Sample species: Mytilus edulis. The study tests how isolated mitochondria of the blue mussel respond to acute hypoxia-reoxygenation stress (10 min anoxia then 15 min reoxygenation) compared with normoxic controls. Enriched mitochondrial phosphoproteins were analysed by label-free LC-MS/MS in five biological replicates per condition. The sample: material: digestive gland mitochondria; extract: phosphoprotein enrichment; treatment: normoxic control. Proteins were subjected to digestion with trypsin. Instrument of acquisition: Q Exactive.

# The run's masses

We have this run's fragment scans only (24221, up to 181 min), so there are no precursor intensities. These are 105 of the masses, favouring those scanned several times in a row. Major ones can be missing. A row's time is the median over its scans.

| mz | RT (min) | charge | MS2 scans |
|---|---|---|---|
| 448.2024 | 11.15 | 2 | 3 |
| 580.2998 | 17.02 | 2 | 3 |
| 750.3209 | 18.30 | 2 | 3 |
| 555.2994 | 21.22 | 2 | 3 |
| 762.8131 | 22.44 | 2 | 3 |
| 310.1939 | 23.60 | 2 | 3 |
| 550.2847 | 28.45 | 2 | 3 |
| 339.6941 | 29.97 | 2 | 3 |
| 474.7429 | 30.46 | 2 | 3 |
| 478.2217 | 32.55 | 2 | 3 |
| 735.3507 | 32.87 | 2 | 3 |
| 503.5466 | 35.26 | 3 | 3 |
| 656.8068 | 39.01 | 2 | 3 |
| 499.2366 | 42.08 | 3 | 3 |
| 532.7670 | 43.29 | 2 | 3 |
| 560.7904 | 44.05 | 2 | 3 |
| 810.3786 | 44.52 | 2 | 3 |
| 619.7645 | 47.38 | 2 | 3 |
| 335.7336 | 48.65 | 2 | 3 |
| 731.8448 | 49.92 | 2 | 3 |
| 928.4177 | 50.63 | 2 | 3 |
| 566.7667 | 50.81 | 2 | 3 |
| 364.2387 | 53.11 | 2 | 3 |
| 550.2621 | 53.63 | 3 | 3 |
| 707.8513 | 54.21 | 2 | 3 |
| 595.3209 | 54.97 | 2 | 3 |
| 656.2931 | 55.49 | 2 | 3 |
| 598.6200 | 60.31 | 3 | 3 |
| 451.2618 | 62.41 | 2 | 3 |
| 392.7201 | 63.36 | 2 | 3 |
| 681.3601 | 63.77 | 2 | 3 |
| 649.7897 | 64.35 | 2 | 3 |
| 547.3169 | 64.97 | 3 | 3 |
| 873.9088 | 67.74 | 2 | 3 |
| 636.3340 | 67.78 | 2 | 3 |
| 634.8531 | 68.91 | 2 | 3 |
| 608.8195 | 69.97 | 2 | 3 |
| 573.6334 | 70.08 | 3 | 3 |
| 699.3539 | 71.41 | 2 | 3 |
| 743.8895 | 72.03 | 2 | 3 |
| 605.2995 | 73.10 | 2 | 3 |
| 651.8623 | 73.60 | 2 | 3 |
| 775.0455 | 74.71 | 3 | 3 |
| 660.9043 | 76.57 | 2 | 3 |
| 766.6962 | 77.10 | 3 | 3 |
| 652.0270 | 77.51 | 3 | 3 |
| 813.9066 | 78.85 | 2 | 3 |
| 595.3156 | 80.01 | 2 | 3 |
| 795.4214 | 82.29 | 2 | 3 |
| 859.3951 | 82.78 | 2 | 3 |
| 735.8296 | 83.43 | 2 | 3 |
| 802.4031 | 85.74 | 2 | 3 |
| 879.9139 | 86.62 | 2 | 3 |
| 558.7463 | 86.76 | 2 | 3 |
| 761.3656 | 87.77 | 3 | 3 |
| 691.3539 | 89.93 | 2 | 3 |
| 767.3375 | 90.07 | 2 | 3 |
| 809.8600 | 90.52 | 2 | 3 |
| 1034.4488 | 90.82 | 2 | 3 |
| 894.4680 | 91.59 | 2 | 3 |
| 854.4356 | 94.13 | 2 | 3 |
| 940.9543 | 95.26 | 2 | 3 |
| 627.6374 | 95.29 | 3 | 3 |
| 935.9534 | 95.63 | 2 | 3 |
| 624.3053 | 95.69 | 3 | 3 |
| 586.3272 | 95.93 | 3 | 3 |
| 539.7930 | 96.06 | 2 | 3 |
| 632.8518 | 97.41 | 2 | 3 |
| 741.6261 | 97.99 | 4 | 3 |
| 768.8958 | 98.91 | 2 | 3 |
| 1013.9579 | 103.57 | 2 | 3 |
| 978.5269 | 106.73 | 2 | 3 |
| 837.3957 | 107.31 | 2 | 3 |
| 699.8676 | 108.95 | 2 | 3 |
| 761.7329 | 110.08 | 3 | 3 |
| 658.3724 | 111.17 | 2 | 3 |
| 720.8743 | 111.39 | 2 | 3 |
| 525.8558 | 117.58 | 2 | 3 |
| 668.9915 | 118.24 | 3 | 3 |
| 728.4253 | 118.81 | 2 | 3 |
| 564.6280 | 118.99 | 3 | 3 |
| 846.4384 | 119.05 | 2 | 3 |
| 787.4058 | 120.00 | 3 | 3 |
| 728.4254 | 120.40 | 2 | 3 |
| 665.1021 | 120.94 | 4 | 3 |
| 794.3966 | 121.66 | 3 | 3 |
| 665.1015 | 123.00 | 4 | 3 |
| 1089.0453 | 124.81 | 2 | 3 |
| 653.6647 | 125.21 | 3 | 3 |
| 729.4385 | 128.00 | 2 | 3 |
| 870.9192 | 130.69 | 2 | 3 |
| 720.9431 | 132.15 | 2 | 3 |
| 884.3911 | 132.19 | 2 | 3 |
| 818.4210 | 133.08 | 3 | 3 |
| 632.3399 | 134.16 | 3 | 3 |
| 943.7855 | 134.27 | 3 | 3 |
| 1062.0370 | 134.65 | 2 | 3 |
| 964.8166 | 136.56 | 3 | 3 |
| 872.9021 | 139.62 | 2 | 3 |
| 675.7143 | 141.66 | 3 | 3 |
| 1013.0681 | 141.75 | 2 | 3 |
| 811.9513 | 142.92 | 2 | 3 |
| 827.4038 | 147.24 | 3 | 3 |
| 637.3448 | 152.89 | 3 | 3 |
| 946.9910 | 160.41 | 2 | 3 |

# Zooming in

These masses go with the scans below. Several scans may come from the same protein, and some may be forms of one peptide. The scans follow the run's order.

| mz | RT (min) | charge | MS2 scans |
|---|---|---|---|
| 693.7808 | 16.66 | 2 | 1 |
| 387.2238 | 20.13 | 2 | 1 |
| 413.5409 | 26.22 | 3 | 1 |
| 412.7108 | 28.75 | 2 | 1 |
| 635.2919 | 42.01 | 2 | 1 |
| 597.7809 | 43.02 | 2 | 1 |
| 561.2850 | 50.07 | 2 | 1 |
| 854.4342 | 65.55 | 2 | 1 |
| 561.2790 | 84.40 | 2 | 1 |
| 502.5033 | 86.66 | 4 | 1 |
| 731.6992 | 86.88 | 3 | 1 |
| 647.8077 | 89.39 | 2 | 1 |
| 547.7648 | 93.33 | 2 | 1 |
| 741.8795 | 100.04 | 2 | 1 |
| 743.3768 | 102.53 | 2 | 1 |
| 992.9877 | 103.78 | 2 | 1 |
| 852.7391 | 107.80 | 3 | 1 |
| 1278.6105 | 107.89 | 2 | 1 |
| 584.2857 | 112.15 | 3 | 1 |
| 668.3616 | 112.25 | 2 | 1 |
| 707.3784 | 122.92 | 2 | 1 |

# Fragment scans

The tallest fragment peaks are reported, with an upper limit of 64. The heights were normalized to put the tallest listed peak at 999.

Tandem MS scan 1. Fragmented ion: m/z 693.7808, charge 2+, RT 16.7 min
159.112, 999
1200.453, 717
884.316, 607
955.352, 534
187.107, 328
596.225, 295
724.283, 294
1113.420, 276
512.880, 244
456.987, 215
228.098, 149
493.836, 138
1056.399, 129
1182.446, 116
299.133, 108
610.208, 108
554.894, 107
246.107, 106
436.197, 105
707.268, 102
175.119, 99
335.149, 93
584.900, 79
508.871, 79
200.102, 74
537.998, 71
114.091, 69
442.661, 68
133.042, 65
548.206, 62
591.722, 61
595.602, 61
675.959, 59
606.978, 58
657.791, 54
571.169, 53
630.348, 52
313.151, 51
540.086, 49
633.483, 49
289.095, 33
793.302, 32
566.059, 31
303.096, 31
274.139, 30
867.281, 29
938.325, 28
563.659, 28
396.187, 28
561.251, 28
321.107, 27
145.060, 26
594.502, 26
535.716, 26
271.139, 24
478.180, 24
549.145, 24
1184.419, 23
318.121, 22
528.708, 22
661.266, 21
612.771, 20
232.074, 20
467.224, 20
Fragment annotation:
  175.119 y(1) +R
  335.149 y(2) +C[+57.0215]
  436.197 y(3) +T
  596.225 y(4) +C[+57.0215]
  724.283 y(5) +Q
  884.316 y(6) +C[+57.0215]
  442.661 y(6)++
  955.352 y(7) +A
  478.180 y(7)++
  1056.399 y(8) +T
  528.708 y(8)++
  1113.420 y(9) +G
  1200.453 y(10) +S
  187.107 b(2) +SV
  274.139 b(3) +S
  318.121 y(2)-NH3
  867.281 y(6)-NH3
  938.325 y(7)-NH3
  548.206 y(9)-H2O++
  1182.446 y(10)-H2O
  591.722 y(10)-H2O++
  313.151 b(4)-H2O
  159.112 a(2)
  145.060 int. SG
  228.098 int. SGT-H2O
  232.074 int. AC[+57.0215]
  246.107 int. SGT
  289.095 int. C[+57.0215]Q
  133.042 immonium C(cam)
Leading candidate: SVSGTAC[+57.0215]QC[+57.0215]TC[+57.0215]R (very high)
From: Fibropellin-3,Sushi, von Willebrand factor type A, EGF and pentraxin domain-containing protein 1 (MEDL_18896, A0A8S3R9B3)

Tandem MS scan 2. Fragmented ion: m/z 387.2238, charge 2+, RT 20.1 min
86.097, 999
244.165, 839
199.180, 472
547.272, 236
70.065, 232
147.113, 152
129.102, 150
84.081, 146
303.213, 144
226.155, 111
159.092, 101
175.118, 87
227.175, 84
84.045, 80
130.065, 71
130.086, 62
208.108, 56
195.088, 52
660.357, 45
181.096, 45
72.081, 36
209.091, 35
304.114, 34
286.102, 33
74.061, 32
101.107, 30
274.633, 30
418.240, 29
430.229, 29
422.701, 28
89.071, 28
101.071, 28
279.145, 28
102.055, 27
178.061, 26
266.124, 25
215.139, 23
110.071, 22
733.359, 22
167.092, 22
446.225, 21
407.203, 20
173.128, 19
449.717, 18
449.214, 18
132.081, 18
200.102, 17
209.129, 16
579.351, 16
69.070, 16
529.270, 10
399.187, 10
Fragment annotation:
  147.113 y(1) +K
  244.165 y(2) +P
  446.225 y(4) +SD
  547.272 y(5) +T
  660.357 y(6) +I
  227.175 b(2) +LI
  129.102 y(1)-H2O
  130.086 y(1)-NH3
  226.155 y(2)-H2O
  199.180 a(2)
  215.139 int. IT
  286.102 int. TSD-H2O
  304.114 int. TSD
  70.065 immonium P
  74.061 immonium T
  84.081 immonium K-NH3
  86.097 immonium L/I
  101.107 immonium K
Leading candidate: LITSDPK (very high)
From: LSC2 (MEDL_37674, A0A8S3T1M2)

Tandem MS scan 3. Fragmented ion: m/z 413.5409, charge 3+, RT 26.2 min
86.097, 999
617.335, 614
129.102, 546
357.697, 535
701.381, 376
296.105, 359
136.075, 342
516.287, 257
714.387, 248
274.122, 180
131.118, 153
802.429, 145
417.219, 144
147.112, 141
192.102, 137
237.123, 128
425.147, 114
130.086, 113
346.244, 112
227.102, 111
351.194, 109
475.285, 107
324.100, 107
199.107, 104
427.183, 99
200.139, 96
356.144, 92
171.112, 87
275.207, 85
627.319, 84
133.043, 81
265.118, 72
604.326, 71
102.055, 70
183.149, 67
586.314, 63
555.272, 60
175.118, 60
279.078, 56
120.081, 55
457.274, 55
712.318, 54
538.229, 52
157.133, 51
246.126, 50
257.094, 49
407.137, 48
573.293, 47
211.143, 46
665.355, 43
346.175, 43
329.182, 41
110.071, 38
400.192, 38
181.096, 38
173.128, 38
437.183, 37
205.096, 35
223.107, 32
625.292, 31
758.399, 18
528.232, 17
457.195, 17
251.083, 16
Fragment annotation:
  147.112 y(1) +K
  275.207 y(2) +K
  346.244 y(3) +A
  475.285 y(4) +E
  604.326 y(5) +E
  701.381 y(6) +P
  351.194 y(6)++
  802.429 y(7) +T
  274.122 b(2) +IC[+57.0215]
  437.183 b(3) +Y
  538.229 b(4) +T
  129.102 y(1)-H2O
  130.086 y(1)-NH3
  457.274 y(4)-H2O
  586.314 y(5)-H2O
  246.126 a(2)
  329.182 int. EAK
  356.144 int. PEE
  407.137 int. C[+57.0215]YT-H2O
  425.147 int. C[+57.0215]YT
  427.183 int. PEEA
  457.195 int. TPEE
  555.272 int. PEEAK
  86.097 immonium L/I
  102.055 immonium E
  133.043 immonium C(cam)
  136.075 immonium Y
Leading candidate: IC[+57.0215]YTPEEAKK (very high)
From: LSC2 (MEDL_37674, A0A8S3T1M2)

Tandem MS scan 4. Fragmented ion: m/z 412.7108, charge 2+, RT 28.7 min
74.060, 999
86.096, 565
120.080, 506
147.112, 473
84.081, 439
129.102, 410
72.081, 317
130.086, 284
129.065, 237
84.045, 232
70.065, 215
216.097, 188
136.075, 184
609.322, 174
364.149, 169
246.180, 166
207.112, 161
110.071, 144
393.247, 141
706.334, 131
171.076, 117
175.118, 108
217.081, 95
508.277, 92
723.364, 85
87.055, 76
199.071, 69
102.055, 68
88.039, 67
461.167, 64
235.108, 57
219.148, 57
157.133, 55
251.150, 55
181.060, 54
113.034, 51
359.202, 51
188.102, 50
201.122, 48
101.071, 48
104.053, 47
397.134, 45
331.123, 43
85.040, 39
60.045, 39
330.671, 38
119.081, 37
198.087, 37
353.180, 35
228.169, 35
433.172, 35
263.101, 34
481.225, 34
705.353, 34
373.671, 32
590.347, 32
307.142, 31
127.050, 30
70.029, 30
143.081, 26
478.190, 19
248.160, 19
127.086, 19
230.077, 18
Fragment annotation:
  147.112 y(1) +K
  246.180 y(2) +V
  393.247 y(3) +F
  508.277 y(4) +D
  609.322 y(5) +T
  723.364 y(6) +N
  216.097 b(2) +TN
  129.102 y(1)-H2O
  130.086 y(1)-NH3
  228.169 y(2)-H2O
  705.353 y(6)-H2O
  706.334 y(6)-NH3
  353.180 y(6)-H2O++
  198.087 b(2)-H2O
  199.071 b(2)-NH3
  74.060 a(1)
  188.102 a(2)
  217.081 int. TD
  235.108 int. DF-CO
  263.101 int. DF
  331.123 int. NTD
  364.149 int. TDF
  478.190 int. NTDF
  72.081 immonium V
  84.081 immonium K-NH3
  87.055 immonium N
  88.039 immonium D
  120.080 immonium F
Leading candidate: TNTDFVK (very high)
From: EIF3M (MEDL_783, A0A8S3PUC6)

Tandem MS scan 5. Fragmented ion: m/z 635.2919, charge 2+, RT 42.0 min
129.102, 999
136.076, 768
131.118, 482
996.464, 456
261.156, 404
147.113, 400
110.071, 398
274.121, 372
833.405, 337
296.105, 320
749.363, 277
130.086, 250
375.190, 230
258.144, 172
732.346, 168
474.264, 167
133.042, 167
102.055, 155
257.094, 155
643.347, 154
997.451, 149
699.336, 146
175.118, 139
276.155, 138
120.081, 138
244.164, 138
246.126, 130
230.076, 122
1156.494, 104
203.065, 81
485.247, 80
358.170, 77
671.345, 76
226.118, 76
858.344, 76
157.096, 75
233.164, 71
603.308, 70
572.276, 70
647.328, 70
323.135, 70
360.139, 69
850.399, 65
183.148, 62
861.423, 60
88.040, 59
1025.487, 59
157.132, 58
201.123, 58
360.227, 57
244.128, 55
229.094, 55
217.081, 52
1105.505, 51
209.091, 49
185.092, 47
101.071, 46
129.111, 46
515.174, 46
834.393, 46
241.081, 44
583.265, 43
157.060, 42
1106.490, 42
Fragment annotation:
  147.113 y(1) +K
  261.156 y(2) +N
  474.264 y(4) +VN
  603.308 y(5) +E
  732.346 y(6) +E
  833.405 y(7) +T
  996.464 y(8) +Y
  1156.494 y(9) +C[+57.0215]
  274.121 b(2) +IC[+57.0215]
  129.102 y(1)-H2O
  130.086 y(1)-NH3
  244.128 y(2)-NH3
  358.170 y(3)-NH3
  246.126 a(2)
  360.139 int. TEE
  102.055 immonium E
  133.042 immonium C(cam)
  136.076 immonium Y
Leading candidate: IC[+57.0215]YTEEVNNK (very high)
From: inositol-polyphosphate 5-phosphatase (MEDL_15374, A0A8S3QWF1)

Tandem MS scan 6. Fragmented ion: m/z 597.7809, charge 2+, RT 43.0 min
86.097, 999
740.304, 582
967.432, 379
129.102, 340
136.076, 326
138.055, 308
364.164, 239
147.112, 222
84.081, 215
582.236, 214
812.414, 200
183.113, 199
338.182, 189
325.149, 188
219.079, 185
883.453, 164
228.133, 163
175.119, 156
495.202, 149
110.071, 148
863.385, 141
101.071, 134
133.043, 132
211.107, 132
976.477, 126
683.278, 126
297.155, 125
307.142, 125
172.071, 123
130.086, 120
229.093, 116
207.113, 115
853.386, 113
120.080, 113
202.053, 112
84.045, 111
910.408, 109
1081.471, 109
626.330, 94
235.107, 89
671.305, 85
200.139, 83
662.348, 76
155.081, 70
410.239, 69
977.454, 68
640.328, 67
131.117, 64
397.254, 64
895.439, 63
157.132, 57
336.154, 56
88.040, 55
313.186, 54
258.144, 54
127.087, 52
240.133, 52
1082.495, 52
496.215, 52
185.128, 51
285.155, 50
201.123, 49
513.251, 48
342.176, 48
Fragment annotation:
  147.112 y(1) +K
  863.385 y(7)
  976.477 y(8) +L
  219.079 b(2) +AM[+15.9949]
  129.102 y(1)-H2O
  130.086 y(1)-NH3
  258.144 y(2)-NH3
  155.081 b(2)-CH4SO
  84.045 immonium E-H2O
  84.081 immonium K-NH3
  86.097 immonium L/I
  101.071 immonium Q
  133.043 immonium C(cam)
Leading candidate: AM[+15.9949]LGC[+57.0215]EELQK (high)
From: inositol-polyphosphate 5-phosphatase (MEDL_15374, A0A8S3QWF1)

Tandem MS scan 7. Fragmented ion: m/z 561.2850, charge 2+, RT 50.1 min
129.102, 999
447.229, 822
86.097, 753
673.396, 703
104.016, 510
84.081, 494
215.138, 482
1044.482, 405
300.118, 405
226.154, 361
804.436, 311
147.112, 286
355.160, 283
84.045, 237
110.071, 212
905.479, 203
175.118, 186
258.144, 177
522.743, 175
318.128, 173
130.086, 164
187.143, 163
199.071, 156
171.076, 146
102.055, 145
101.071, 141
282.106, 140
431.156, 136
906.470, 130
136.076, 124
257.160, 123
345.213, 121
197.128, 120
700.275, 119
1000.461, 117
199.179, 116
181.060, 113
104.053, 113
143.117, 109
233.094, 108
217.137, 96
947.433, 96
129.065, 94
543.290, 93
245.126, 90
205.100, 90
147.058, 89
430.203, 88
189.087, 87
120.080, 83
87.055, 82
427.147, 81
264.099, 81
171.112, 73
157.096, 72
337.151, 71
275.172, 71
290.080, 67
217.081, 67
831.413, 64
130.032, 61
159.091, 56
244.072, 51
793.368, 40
Fragment annotation:
  175.118 y(1) +R
  447.229 y(4) +GQS
  673.396 y(6) +II
  804.436 y(7) +M
  905.479 y(8) +T
  217.081 b(2) +ES
  318.128 b(3) +T
  245.126 y(2)-NH3
  430.203 y(4)-NH3
  543.290 y(5)-NH3
  199.071 b(2)-H2O
  300.118 b(3)-H2O
  431.156 b(4)-H2O
  102.055 a(1)
  189.087 a(2)
  84.045 immonium E-H2O
  86.097 immonium L/I
  101.071 immonium Q
  104.053 immonium M
Leading candidate: ESTMIIGQSR (very high)
From: Transmembrane protein 256 homolog (MEDL_62972, A0A8S3V4L4)

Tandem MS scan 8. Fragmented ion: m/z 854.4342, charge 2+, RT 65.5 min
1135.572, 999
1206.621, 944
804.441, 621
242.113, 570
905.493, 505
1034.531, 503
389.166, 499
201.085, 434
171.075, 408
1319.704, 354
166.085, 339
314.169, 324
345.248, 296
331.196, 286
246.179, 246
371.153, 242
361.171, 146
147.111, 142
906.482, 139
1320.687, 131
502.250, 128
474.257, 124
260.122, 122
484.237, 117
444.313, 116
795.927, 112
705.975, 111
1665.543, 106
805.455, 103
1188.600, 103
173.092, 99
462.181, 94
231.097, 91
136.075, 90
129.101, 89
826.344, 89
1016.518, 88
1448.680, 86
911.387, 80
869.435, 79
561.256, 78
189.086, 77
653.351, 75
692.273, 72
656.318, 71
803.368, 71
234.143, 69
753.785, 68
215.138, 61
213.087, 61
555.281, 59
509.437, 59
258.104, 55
Fragment annotation:
  147.111 y(1) +K
  246.179 y(2) +V
  345.248 y(3) +V
  444.313 y(4) +V
  804.441 y(8)
  905.493 y(9) +T
  1034.531 y(10) +E
  1135.572 y(11) +T
  1206.621 y(12) +A
  1319.704 y(13) +L
  189.086 b(2) +ST
  260.122 b(3) +A
  389.166 b(4) +E
  502.250 b(5) +L
  803.368 b(8) +ATE
  129.101 y(1)-H2O
  1016.518 y(10)-H2O
  1188.600 y(12)-H2O
  171.075 b(2)-H2O
  242.113 b(3)-H2O
  371.153 b(4)-H2O
  484.237 b(5)-H2O
  555.281 b(6)-H2O
  656.318 b(7)-H2O
  361.171 a(4)
  474.257 a(5)
  173.092 int. TA
  201.085 int. AE
  213.087 int. TE-H2O
  231.097 int. TE
  314.169 int. AEL
Leading candidate: STAELATETGSTDVVVK (very high)
From: LSC2 (MEDL_37674, A0A8S3T1M2)

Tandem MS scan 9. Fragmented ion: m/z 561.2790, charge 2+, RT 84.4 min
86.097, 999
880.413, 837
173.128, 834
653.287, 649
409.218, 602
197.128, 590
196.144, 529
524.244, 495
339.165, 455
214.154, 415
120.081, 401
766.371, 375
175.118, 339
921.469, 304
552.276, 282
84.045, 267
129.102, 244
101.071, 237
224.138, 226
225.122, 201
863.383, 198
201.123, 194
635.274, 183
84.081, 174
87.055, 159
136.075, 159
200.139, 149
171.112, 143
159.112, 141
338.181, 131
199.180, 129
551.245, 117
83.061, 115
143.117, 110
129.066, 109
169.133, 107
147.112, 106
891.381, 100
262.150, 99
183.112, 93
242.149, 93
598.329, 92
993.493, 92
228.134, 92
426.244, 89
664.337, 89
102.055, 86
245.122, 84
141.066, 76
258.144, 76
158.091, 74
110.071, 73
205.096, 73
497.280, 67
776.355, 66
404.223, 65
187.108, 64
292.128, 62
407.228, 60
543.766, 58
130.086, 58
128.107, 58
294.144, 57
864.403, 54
Fragment annotation:
  175.118 y(1) +R
  262.150 y(2) +S
  409.218 y(3) +F
  524.244 y(4) +D
  653.287 y(5) +E
  766.371 y(6) +L
  880.413 y(7) +N
  993.493 y(8) +L
  242.149 b(2) +QL
  158.091 y(1)-NH3
  245.122 y(2)-NH3
  635.274 y(5)-H2O
  863.383 y(7)-NH3
  224.138 b(2)-H2O
  225.122 b(2)-NH3
  338.181 b(3)-H2O
  339.165 b(3)-NH3
  101.071 a(1)
  214.154 a(2)
  552.276 precursor-H2O++
  200.139 int. LN-CO
  228.134 int. LN
  84.045 immonium E-H2O
  86.097 immonium L/I
  87.055 immonium N
  102.055 immonium E
  120.081 immonium F
Leading candidate: QLNLEDFSR (high)
From: Uncharacterized protein (MEDL_18128, A0A8S3RA81)

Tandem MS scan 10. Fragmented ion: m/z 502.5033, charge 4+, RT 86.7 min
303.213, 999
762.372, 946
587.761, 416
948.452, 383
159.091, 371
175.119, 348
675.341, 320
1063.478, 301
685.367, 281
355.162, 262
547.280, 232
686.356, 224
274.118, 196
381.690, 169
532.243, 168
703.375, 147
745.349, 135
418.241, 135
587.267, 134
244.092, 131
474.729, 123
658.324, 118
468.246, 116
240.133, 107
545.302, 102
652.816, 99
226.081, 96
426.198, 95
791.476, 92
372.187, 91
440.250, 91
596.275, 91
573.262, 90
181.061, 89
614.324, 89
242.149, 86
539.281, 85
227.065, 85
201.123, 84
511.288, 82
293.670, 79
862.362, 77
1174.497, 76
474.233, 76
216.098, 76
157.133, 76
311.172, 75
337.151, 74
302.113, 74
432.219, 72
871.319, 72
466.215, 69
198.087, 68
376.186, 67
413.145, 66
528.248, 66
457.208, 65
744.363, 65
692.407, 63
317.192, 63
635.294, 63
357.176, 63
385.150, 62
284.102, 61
Fragment annotation:
  175.119 y(1) +R
  303.213 y(2) +K
  418.241 y(3) +D
  547.280 y(4) +E
  675.341 y(5) +Q
  762.372 y(6) +S
  381.690 y(6)++
  948.452 y(7) +W
  474.729 y(7)++
  1063.478 y(8) +D
  532.243 y(8)++
  355.162 y(8)+++
  596.275 y(9)++ +Q
  652.816 y(10)++ +L
  372.187 b(3) +QKD
  703.375 b(6) +IFA
  744.363 y(6)-H2O
  745.349 y(6)-NH3
  466.215 y(7)-NH3++
  587.267 y(9)-H2O++
  587.761 y(9)-NH3++
  240.133 b(2)-NH3
  468.246 b(4)-NH3
  614.324 b(5)-H2O
  685.367 b(6)-H2O
  686.356 b(6)-NH3
  198.087 int. SQ-H2O
  216.098 int. SQ
  242.149 int. LQ
  244.092 int. QD
  274.118 int. WS
  302.113 int. DW
  357.176 int. LQD
  376.186 int. DIF
  159.091 immonium W
Leading candidate: QKDIFALQDWSQEDKR (very high)
From: LSC2 (MEDL_37674, A0A8S3T1M2)

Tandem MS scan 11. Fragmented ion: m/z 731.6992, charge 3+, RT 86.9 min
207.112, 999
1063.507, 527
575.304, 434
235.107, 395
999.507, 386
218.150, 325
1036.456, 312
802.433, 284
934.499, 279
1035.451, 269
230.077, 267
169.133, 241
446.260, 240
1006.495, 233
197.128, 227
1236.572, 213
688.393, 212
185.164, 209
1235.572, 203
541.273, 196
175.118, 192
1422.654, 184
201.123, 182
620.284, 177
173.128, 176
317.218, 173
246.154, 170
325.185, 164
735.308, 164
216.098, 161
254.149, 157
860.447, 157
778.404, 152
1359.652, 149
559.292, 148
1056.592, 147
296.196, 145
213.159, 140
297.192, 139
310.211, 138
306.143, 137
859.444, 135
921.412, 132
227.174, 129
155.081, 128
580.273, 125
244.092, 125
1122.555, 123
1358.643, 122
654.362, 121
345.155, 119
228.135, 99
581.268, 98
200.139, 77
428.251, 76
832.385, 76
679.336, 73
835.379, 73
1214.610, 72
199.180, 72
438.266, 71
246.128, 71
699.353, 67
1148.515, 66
Fragment annotation:
  218.150 y(2) +AK
  317.218 y(3) +V
  446.260 y(4) +E
  575.304 y(5) +E
  688.393 y(6) +I
  802.433 y(7) +N
  1006.495 y(9) +GM[+15.9949]
  1063.507 y(10) +G
  1422.654 y(14)
  235.107 b(2) +SF
  306.143 b(3) +A
  559.292 b(6) +GPV
  200.139 y(2)-H2O
  201.123 y(2)-NH3
  428.251 y(4)-H2O
  999.507 y(10)-CH4SO
  345.155 b(4)-H2O
  541.273 b(6)-H2O
  654.362 b(7)-H2O
  207.112 a(2)
  155.081 int. GP
  169.133 int. PV-CO
  185.164 int. VL-CO
  197.128 int. PV
  213.159 int. VL
  216.098 int. SQ
  228.135 int. NI
  254.149 int. GPV
  310.211 int. PVL
  325.185 int. AGPV
Leading candidate: SFAGPVLVGSSQGGM[+15.9949]NIEEVAK (very high)
From: LSC2 (MEDL_37674, A0A8S3T1M2)

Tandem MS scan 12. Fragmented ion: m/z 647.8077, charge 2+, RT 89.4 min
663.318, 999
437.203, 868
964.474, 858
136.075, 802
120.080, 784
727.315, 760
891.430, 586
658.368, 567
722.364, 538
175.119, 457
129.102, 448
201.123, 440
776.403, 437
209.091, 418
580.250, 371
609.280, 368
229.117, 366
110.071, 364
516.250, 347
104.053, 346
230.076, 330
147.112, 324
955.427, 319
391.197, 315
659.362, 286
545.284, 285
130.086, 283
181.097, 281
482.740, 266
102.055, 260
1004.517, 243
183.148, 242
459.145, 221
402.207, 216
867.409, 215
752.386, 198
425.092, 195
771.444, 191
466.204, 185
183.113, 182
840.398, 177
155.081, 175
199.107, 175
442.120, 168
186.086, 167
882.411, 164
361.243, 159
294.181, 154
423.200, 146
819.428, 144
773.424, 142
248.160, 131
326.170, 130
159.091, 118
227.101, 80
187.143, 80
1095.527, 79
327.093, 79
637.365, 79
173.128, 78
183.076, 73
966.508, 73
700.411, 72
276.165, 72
Fragment annotation:
  175.119 y(1) +R
  466.204 y(4) +GM[+15.9949]S
  580.250 y(5) +N
  727.315 y(6) +F
  840.398 y(7) +I
  955.427 y(8) +D
  227.101 b(2) +EP
  402.207 y(4)-CH4SO
  516.250 y(5)-CH4SO
  663.318 y(6)-CH4SO
  776.403 y(7)-CH4SO
  891.430 y(8)-CH4SO
  1004.517 y(9)-CH4SO
  209.091 b(2)-H2O
  437.203 b(4)-H2O
  102.055 a(1)
  199.107 a(2)
  326.170 int. PID
  104.053 immonium M
  120.080 immonium F
Leading candidate: EPIDIFNGM[+15.9949]SR (very high)
From: LSC2 (MEDL_37674, A0A8S3T1M2)
Further peaks fit a co-eluting peptide: DNNDILWM[+15.9949]TR, charge 2, m/z 647.30; its peaks: b(2) 230.076, y(2) 276.165, y(3) 423.200, b(4) 459.145, y(4) 609.280, y(5) 722.364

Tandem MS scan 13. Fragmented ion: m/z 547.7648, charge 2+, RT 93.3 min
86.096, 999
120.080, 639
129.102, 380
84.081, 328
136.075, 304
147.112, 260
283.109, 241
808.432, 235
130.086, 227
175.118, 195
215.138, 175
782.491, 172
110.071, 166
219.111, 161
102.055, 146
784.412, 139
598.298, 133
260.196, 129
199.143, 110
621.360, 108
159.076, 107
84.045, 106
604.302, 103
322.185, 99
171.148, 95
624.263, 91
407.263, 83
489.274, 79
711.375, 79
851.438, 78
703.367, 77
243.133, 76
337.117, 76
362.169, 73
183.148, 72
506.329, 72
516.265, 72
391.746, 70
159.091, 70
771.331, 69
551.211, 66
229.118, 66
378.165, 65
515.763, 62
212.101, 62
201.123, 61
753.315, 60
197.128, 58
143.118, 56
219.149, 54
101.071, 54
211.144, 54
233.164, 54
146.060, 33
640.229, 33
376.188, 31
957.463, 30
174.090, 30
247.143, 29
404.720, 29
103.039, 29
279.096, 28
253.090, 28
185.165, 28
Fragment annotation:
  147.112 y(1) +K
  260.196 y(2) +L
  407.263 y(3) +F
  506.329 y(4) +V
  621.360 y(5) +D
  784.412 y(6) +Y
  129.102 y(1)-H2O
  130.086 y(1)-NH3
  624.263 b(5)-CH4SO
  771.331 b(6)-CH4SO
  283.109 a(2)
  515.763 precursor-CH4SO++
  219.149 int. VF-CO
  247.143 int. VF
  279.096 int. YD
  362.169 int. DVF
  378.165 int. YDV
  84.081 immonium K-NH3
  86.096 immonium L/I
  120.080 immonium F
  136.075 immonium Y
  516.265 precursor-CH4SO++ M+1
Leading candidate: M[+15.9949]YYDVFLK (very high)
From: LSC2 (MEDL_37674, A0A8S3T1M2)

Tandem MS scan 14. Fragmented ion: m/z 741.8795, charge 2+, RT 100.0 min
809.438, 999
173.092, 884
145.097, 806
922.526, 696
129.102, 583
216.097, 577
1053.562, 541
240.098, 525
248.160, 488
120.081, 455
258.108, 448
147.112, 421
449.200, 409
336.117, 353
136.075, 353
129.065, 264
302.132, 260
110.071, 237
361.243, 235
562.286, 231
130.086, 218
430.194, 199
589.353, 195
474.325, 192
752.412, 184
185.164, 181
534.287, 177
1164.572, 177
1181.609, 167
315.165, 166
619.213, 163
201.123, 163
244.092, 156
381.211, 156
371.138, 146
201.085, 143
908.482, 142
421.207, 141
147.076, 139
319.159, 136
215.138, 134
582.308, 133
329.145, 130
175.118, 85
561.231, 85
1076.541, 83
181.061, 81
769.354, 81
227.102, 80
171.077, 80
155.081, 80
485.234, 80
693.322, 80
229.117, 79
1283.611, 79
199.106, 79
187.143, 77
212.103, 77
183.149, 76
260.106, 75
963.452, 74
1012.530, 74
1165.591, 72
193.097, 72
Fragment annotation:
  147.112 y(1) +K
  248.160 y(2) +T
  361.243 y(3) +I
  474.325 y(4) +L
  589.353 y(5) +D
  752.412 y(6) +Y
  809.438 y(7) +G
  922.526 y(8) +L
  1053.562 y(9) +M
  1181.609 y(10) +Q
  173.092 b(2) +TA
  302.132 b(3) +E
  430.194 b(4) +Q
  561.231 b(5) +M
  129.102 y(1)-H2O
  130.086 y(1)-NH3
  582.308 y(10)-H2O++
  155.081 b(2)-H2O
  145.097 a(2)
  187.143 int. IT-CO
  201.085 int. AE
  201.123 int. DL-CO
  215.138 int. IT
  229.117 int. DL
  240.098 int. EQ-H2O
  258.108 int. EQ
  260.106 int. QM
  329.145 int. AEQ
  336.117 int. GYD
  449.200 int. LGYD
  136.075 immonium Y
Leading candidate: TAEQMLGYDLITK (very high)
From: LSC2 (MEDL_37674, A0A8S3T1M2)

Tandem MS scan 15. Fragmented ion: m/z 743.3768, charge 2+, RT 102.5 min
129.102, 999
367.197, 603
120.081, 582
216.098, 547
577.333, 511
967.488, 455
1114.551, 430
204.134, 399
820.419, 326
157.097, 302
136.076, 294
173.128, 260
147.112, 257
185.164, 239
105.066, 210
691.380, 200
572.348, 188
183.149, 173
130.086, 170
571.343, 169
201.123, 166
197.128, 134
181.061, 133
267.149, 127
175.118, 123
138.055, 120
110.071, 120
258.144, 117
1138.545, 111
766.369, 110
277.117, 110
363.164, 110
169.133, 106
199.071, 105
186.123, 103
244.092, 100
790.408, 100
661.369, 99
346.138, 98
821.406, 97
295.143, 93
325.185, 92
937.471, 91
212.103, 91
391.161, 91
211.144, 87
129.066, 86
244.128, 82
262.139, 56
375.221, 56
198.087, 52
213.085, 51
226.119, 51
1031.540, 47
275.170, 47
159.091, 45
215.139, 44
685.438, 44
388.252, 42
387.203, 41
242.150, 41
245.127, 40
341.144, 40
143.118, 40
Fragment annotation:
  147.112 y(1) +K
  204.134 y(2) +G
  367.197 y(3) +Y
  577.333 y(5) +PI
  691.380 y(6) +N
  820.419 y(7) +E
  967.488 y(8) +F
  1114.551 y(9) +F
  157.097 b(2) +GV
  244.128 b(3) +S
  130.086 y(1)-NH3
  186.123 y(2)-H2O
  226.119 b(3)-H2O
  129.102 a(2)
  183.149 int. PI-CO
  198.087 int. SQ-H2O
  211.144 int. PI
  212.103 int. NP
  216.098 int. SQ
  244.092 int. EN
  267.149 int. FF-CO
  277.117 int. FE
  295.143 int. FF
  325.185 int. NPI
  341.144 int. ENP
  363.164 int. SQF
  391.161 int. FEN
  120.081 immonium F
  136.076 immonium Y
Leading candidate: GVSQFFENPIYGK (high)
From: Fibropellin-3,Sushi, von Willebrand factor type A, EGF and pentraxin domain-containing protein 1 (MEDL_18896, A0A8S3R9B3)

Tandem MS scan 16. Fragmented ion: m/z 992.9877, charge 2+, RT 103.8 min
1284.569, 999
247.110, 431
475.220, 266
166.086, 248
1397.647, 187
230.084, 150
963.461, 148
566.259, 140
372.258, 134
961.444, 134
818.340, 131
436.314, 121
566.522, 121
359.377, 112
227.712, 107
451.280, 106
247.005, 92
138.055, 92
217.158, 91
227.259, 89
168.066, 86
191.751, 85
Fragment annotation:
  1284.569 y(12)
  1397.647 y(13) +L
  247.110 b(2) +VM[+15.9949]
  475.220 b(4) +ID
Leading candidate: VM[+15.9949]IDLLGTYTEDNASQAK (low)
From: EIF3M (MEDL_783, A0A8S3PUC6), if the peptide is right

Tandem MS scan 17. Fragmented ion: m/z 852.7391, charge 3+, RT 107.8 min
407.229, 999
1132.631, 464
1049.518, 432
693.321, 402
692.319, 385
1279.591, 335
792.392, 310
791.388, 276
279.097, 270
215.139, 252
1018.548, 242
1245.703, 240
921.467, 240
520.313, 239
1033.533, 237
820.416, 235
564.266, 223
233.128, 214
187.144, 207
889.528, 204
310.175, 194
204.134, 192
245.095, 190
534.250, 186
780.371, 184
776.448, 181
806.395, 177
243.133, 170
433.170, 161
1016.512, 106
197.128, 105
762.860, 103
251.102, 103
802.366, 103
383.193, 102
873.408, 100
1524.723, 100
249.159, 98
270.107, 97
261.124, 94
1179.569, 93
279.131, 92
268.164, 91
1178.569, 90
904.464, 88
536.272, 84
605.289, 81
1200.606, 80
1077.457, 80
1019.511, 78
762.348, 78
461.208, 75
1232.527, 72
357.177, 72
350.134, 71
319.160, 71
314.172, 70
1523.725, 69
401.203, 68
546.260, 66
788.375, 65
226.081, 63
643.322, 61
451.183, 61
Fragment annotation:
  310.175 y(2) +YK
  407.229 y(3) +P
  520.313 y(4) +I
  820.416 y(7) +GQD
  921.467 y(8) +T
  1049.518 y(10) +GA
  1178.569 y(11) +E
  1523.725 y(14) +PM[+15.9949]T
  762.348 y(14)++
  279.097 b(2) +YD
  350.134 b(3) +A
  451.183 b(4) +T
  564.266 b(5) +L
  806.395 b(7) +IE
  1033.533 b(9) +IN
  433.170 b(4)-H2O
  546.260 b(5)-H2O
  788.375 b(7)-H2O
  251.102 a(2)
  536.272 a(5)
  187.144 int. TL-CO
  197.128 int. TL-H2O
  215.139 int. TL
  233.128 int. PY-CO
  243.133 int. IE
  245.095 int. PM[+15.9949]
  261.124 int. PY
  357.177 int. EIN
  401.203 int. DATL
  1179.569 y(11) M+1
  1524.723 y(14) M+1
Leading candidate: YDATLIEINPM[+15.9949]TEGATGQDIPYK (high)
From: LSC2 (MEDL_37674, A0A8S3T1M2)

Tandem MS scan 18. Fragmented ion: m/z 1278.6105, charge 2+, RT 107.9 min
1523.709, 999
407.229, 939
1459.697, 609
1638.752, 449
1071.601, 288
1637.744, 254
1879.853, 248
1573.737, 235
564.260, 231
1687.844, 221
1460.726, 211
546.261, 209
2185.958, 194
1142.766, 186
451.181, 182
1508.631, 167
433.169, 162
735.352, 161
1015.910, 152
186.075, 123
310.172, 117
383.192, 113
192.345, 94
The same neutral mass as scan 17, at another charge and at about the same time. Shared peaks include scan 17's b(4), b(5), y(2), y(3) and y(14).
Fragment annotation:
  310.172 y(2) +YK
  407.229 y(3) +P
  1523.709 y(14)
  1637.744 y(15) +N
  1879.853 y(17) +EI
  451.181 b(4)
  564.260 b(5) +L
  1459.697 y(14)-CH4SO
  1573.737 y(15)-CH4SO
  433.169 b(4)-H2O
  546.261 b(5)-H2O
  1638.752 y(15) M+1
Leading candidate: YDATLIEINPM[+15.9949]TEGATGQDIPYK (high)
From: LSC2 (MEDL_37674, A0A8S3T1M2)

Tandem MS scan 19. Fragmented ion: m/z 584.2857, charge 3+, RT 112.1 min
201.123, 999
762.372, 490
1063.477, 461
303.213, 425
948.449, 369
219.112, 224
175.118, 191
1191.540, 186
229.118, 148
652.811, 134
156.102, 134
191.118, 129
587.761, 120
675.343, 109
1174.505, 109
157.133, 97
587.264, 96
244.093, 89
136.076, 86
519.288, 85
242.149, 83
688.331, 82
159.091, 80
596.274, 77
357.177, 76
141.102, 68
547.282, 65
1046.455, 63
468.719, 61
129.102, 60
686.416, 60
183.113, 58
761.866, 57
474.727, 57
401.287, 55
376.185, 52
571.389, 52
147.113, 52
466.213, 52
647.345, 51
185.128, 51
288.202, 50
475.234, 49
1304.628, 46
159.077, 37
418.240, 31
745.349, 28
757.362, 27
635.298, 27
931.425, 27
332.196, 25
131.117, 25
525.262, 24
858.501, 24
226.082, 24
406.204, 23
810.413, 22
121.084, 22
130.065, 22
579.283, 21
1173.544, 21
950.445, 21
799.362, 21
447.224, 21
Against scan 10, this peptide measures about 256.15 Da lighter. Shared peaks include that scan's y(4), y(5), y(6), y(7), y(7)++, y(8), y(9)++ and y(10)++. Moved by the same mass: that scan's b(6) to 447.224 (b(4) here).
Fragment annotation:
  175.118 y(1) +R
  303.213 y(2) +K
  418.240 y(3) +D
  547.282 y(4) +E
  675.343 y(5) +Q
  762.372 y(6) +S
  948.449 y(7) +W
  474.727 y(7)++
  1063.477 y(8) +D
  1191.540 y(9) +Q
  596.274 y(9)++
  1304.628 y(10) +L
  652.811 y(10)++
  688.331 y(11)++ +A
  761.866 y(12)++ +F
  229.118 b(2) +DI
  376.185 b(3) +F
  447.224 b(4) +A
  745.349 y(6)-NH3
  931.425 y(7)-NH3
  466.213 y(7)-NH3++
  1046.455 y(8)-NH3
  1174.505 y(9)-NH3
  587.264 y(9)-H2O++
  587.761 y(9)-NH3++
  201.123 a(2)
  157.133 int. AL-CO
  185.128 int. AL
  191.118 int. FA-CO
  219.112 int. FA
  242.149 int. LQ
  244.093 int. QD
  332.196 int. IFA
  357.177 int. LQD
  159.091 immonium W
Leading candidate: DIFALQDWSQEDKR (very high)
From: LSC2 (MEDL_37674, A0A8S3T1M2)
Further peaks fit a co-eluting peptide: DVHNIYGHLVQQATADGLILR, charge 4, m/z 584.07; its peaks: y(2) 288.202, y(3) 401.287, y(5) 571.389, b(5) 579.283, y(6) 686.416, y(8) 858.501

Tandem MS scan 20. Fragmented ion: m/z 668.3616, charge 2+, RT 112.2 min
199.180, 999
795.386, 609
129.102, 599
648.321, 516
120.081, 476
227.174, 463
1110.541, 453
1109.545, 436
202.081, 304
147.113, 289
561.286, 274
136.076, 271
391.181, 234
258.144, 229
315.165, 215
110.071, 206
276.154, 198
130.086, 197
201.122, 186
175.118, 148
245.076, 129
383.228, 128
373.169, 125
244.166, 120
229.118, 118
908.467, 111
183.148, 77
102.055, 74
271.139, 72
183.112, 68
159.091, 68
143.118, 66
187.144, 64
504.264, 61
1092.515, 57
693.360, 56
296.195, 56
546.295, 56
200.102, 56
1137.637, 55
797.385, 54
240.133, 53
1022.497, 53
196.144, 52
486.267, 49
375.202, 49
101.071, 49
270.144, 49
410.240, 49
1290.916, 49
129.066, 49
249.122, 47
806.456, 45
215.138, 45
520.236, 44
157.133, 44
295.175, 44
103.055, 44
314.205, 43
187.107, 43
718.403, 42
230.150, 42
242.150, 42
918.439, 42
Fragment annotation:
  147.113 y(1) +K
  276.154 y(2) +E
  391.181 y(3) +D
  504.264 y(4) +L
  561.286 y(5) +G
  648.321 y(6) +S
  795.386 y(7) +F
  908.467 y(8) +L
  1109.545 y(10) +SN
  227.174 b(2) +LL
  314.205 b(3) +S
  129.102 y(1)-H2O
  130.086 y(1)-NH3
  258.144 y(2)-H2O
  373.169 y(3)-H2O
  1092.515 y(10)-NH3
  296.195 b(3)-H2O
  410.240 b(4)-H2O
  199.180 a(2)
  183.112 int. LS-H2O
  201.122 int. LS
  202.081 int. SN
  229.118 int. LD
  245.076 int. DE
  315.165 int. LSN
  375.202 int. NLF
  102.055 immonium E
  120.081 immonium F
  1110.541 y(10) M+1
Leading candidate: LLSNLFSGLDEK (very high)
From: EIF3M (MEDL_783, A0A8S3PUC6)

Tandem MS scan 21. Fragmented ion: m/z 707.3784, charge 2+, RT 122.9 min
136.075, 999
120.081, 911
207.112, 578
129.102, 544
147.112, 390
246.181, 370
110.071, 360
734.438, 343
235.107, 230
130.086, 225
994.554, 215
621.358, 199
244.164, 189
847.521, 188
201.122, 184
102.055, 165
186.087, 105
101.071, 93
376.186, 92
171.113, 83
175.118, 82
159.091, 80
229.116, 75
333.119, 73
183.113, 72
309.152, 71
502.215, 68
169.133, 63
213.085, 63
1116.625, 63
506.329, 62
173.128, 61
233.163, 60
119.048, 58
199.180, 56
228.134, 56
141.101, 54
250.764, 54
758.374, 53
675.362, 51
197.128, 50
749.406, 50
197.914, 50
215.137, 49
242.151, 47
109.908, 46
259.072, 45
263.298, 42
Fragment annotation:
  147.112 y(1) +K
  246.181 y(2) +V
  506.329 y(4) +FI
  621.358 y(5) +D
  734.438 y(6) +L
  847.521 y(7) +L
  994.554 y(8) +M[+15.9949]
  235.107 b(2) +AY
  129.102 y(1)-H2O
  130.086 y(1)-NH3
  207.112 a(2)
  186.087 int. GQ
  201.122 int. LD-CO
  229.116 int. LD
  333.119 int. GQM[+15.9949]
  376.186 int. LDF
  101.071 immonium Q
  120.081 immonium F
  136.075 immonium Y
Leading candidate: AYGQM[+15.9949]LLDFIVK (very high)
From: Uncharacterized protein (MEDL_18128, A0A8S3RA81)

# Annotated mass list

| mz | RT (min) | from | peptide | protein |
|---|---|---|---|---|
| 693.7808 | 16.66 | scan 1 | SVSGTAC[+57.0215]QC[+57.0215]TC[+57.0215]R | Fibropellin-3,Sushi, von Willebrand factor type A, EGF and pentraxin domain-containing protein 1 (A0A8S3R9B3) |
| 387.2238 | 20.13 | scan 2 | LITSDPK | LSC2 (A0A8S3T1M2) |
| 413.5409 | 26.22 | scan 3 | IC[+57.0215]YTPEEAKK | LSC2 (A0A8S3T1M2) |
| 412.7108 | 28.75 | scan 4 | TNTDFVK | EIF3M (A0A8S3PUC6) |
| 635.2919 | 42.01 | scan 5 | IC[+57.0215]YTEEVNNK | inositol-polyphosphate 5-phosphatase (A0A8S3QWF1) |
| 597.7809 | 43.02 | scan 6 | AM[+15.9949]LGC[+57.0215]EELQK | inositol-polyphosphate 5-phosphatase (A0A8S3QWF1) |
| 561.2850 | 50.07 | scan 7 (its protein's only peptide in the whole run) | ESTMIIGQSR | Transmembrane protein 256 homolog (A0A8S3V4L4) (rests on one peptide) |
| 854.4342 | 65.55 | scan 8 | STAELATETGSTDVVVK | LSC2 (A0A8S3T1M2) |
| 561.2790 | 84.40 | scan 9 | QLNLEDFSR | Uncharacterized protein (A0A8S3RA81) |
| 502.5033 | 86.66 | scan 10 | QKDIFALQDWSQEDKR | LSC2 (A0A8S3T1M2) |
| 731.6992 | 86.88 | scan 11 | SFAGPVLVGSSQGGM[+15.9949]NIEEVAK | LSC2 (A0A8S3T1M2) |
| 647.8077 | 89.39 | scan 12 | EPIDIFNGM[+15.9949]SR | LSC2 (A0A8S3T1M2) |
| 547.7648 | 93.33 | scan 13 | M[+15.9949]YYDVFLK | LSC2 (A0A8S3T1M2) |
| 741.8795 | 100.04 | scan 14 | TAEQMLGYDLITK | LSC2 (A0A8S3T1M2) |
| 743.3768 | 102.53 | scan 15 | GVSQFFENPIYGK | Fibropellin-3,Sushi, von Willebrand factor type A, EGF and pentraxin domain-containing protein 1 (A0A8S3R9B3) |
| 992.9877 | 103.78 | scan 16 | VM[+15.9949]IDLLGTYTEDNASQAK (uncertain) | EIF3M (A0A8S3PUC6), if the peptide is right |
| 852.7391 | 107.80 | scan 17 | YDATLIEINPM[+15.9949]TEGATGQDIPYK | LSC2 (A0A8S3T1M2) |
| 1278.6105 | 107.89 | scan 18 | YDATLIEINPM[+15.9949]TEGATGQDIPYK | LSC2 (A0A8S3T1M2) |
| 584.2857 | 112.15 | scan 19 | DIFALQDWSQEDKR | LSC2 (A0A8S3T1M2) |
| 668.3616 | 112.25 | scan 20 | LLSNLFSGLDEK | EIF3M (A0A8S3PUC6) |
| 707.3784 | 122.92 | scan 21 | AYGQM[+15.9949]LLDFIVK | Uncharacterized protein (A0A8S3RA81) |

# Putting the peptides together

- Scans 1 and 15: 2 peptides of Fibropellin-3,Sushi, von Willebrand factor type A, EGF and pentraxin domain-containing protein 1 (MEDL_18896, A0A8S3R9B3). These scans cover residues 49-61 and 608-619 of its 1096 residues.
- Scans 2, 3, 8, 10, 11, 12, 13, 14, 17, 18 and 19: 10 peptides of LSC2 (MEDL_37674, A0A8S3T1M2). These scans cover residues 72-88, 111-133, 165-186, 195-205, 232-262, 280-295 and 358-364 of its 422 residues.
- Scans 4 and 20: 2 peptides of EIF3M (MEDL_783, A0A8S3PUC6). These scans cover residues 50-61 and 203-209 of its 327 residues. Scan 16 may belong here too.
- Scans 5 and 6: 2 peptides of inositol-polyphosphate 5-phosphatase (MEDL_15374, A0A8S3QWF1). These scans cover residues 70-79 and 314-323 of its 683 residues.
- Scans 9 and 21: 2 peptides of Uncharacterized protein (MEDL_18128, A0A8S3RA81). These scans cover residues 341-349 and 569-580 of its 593 residues.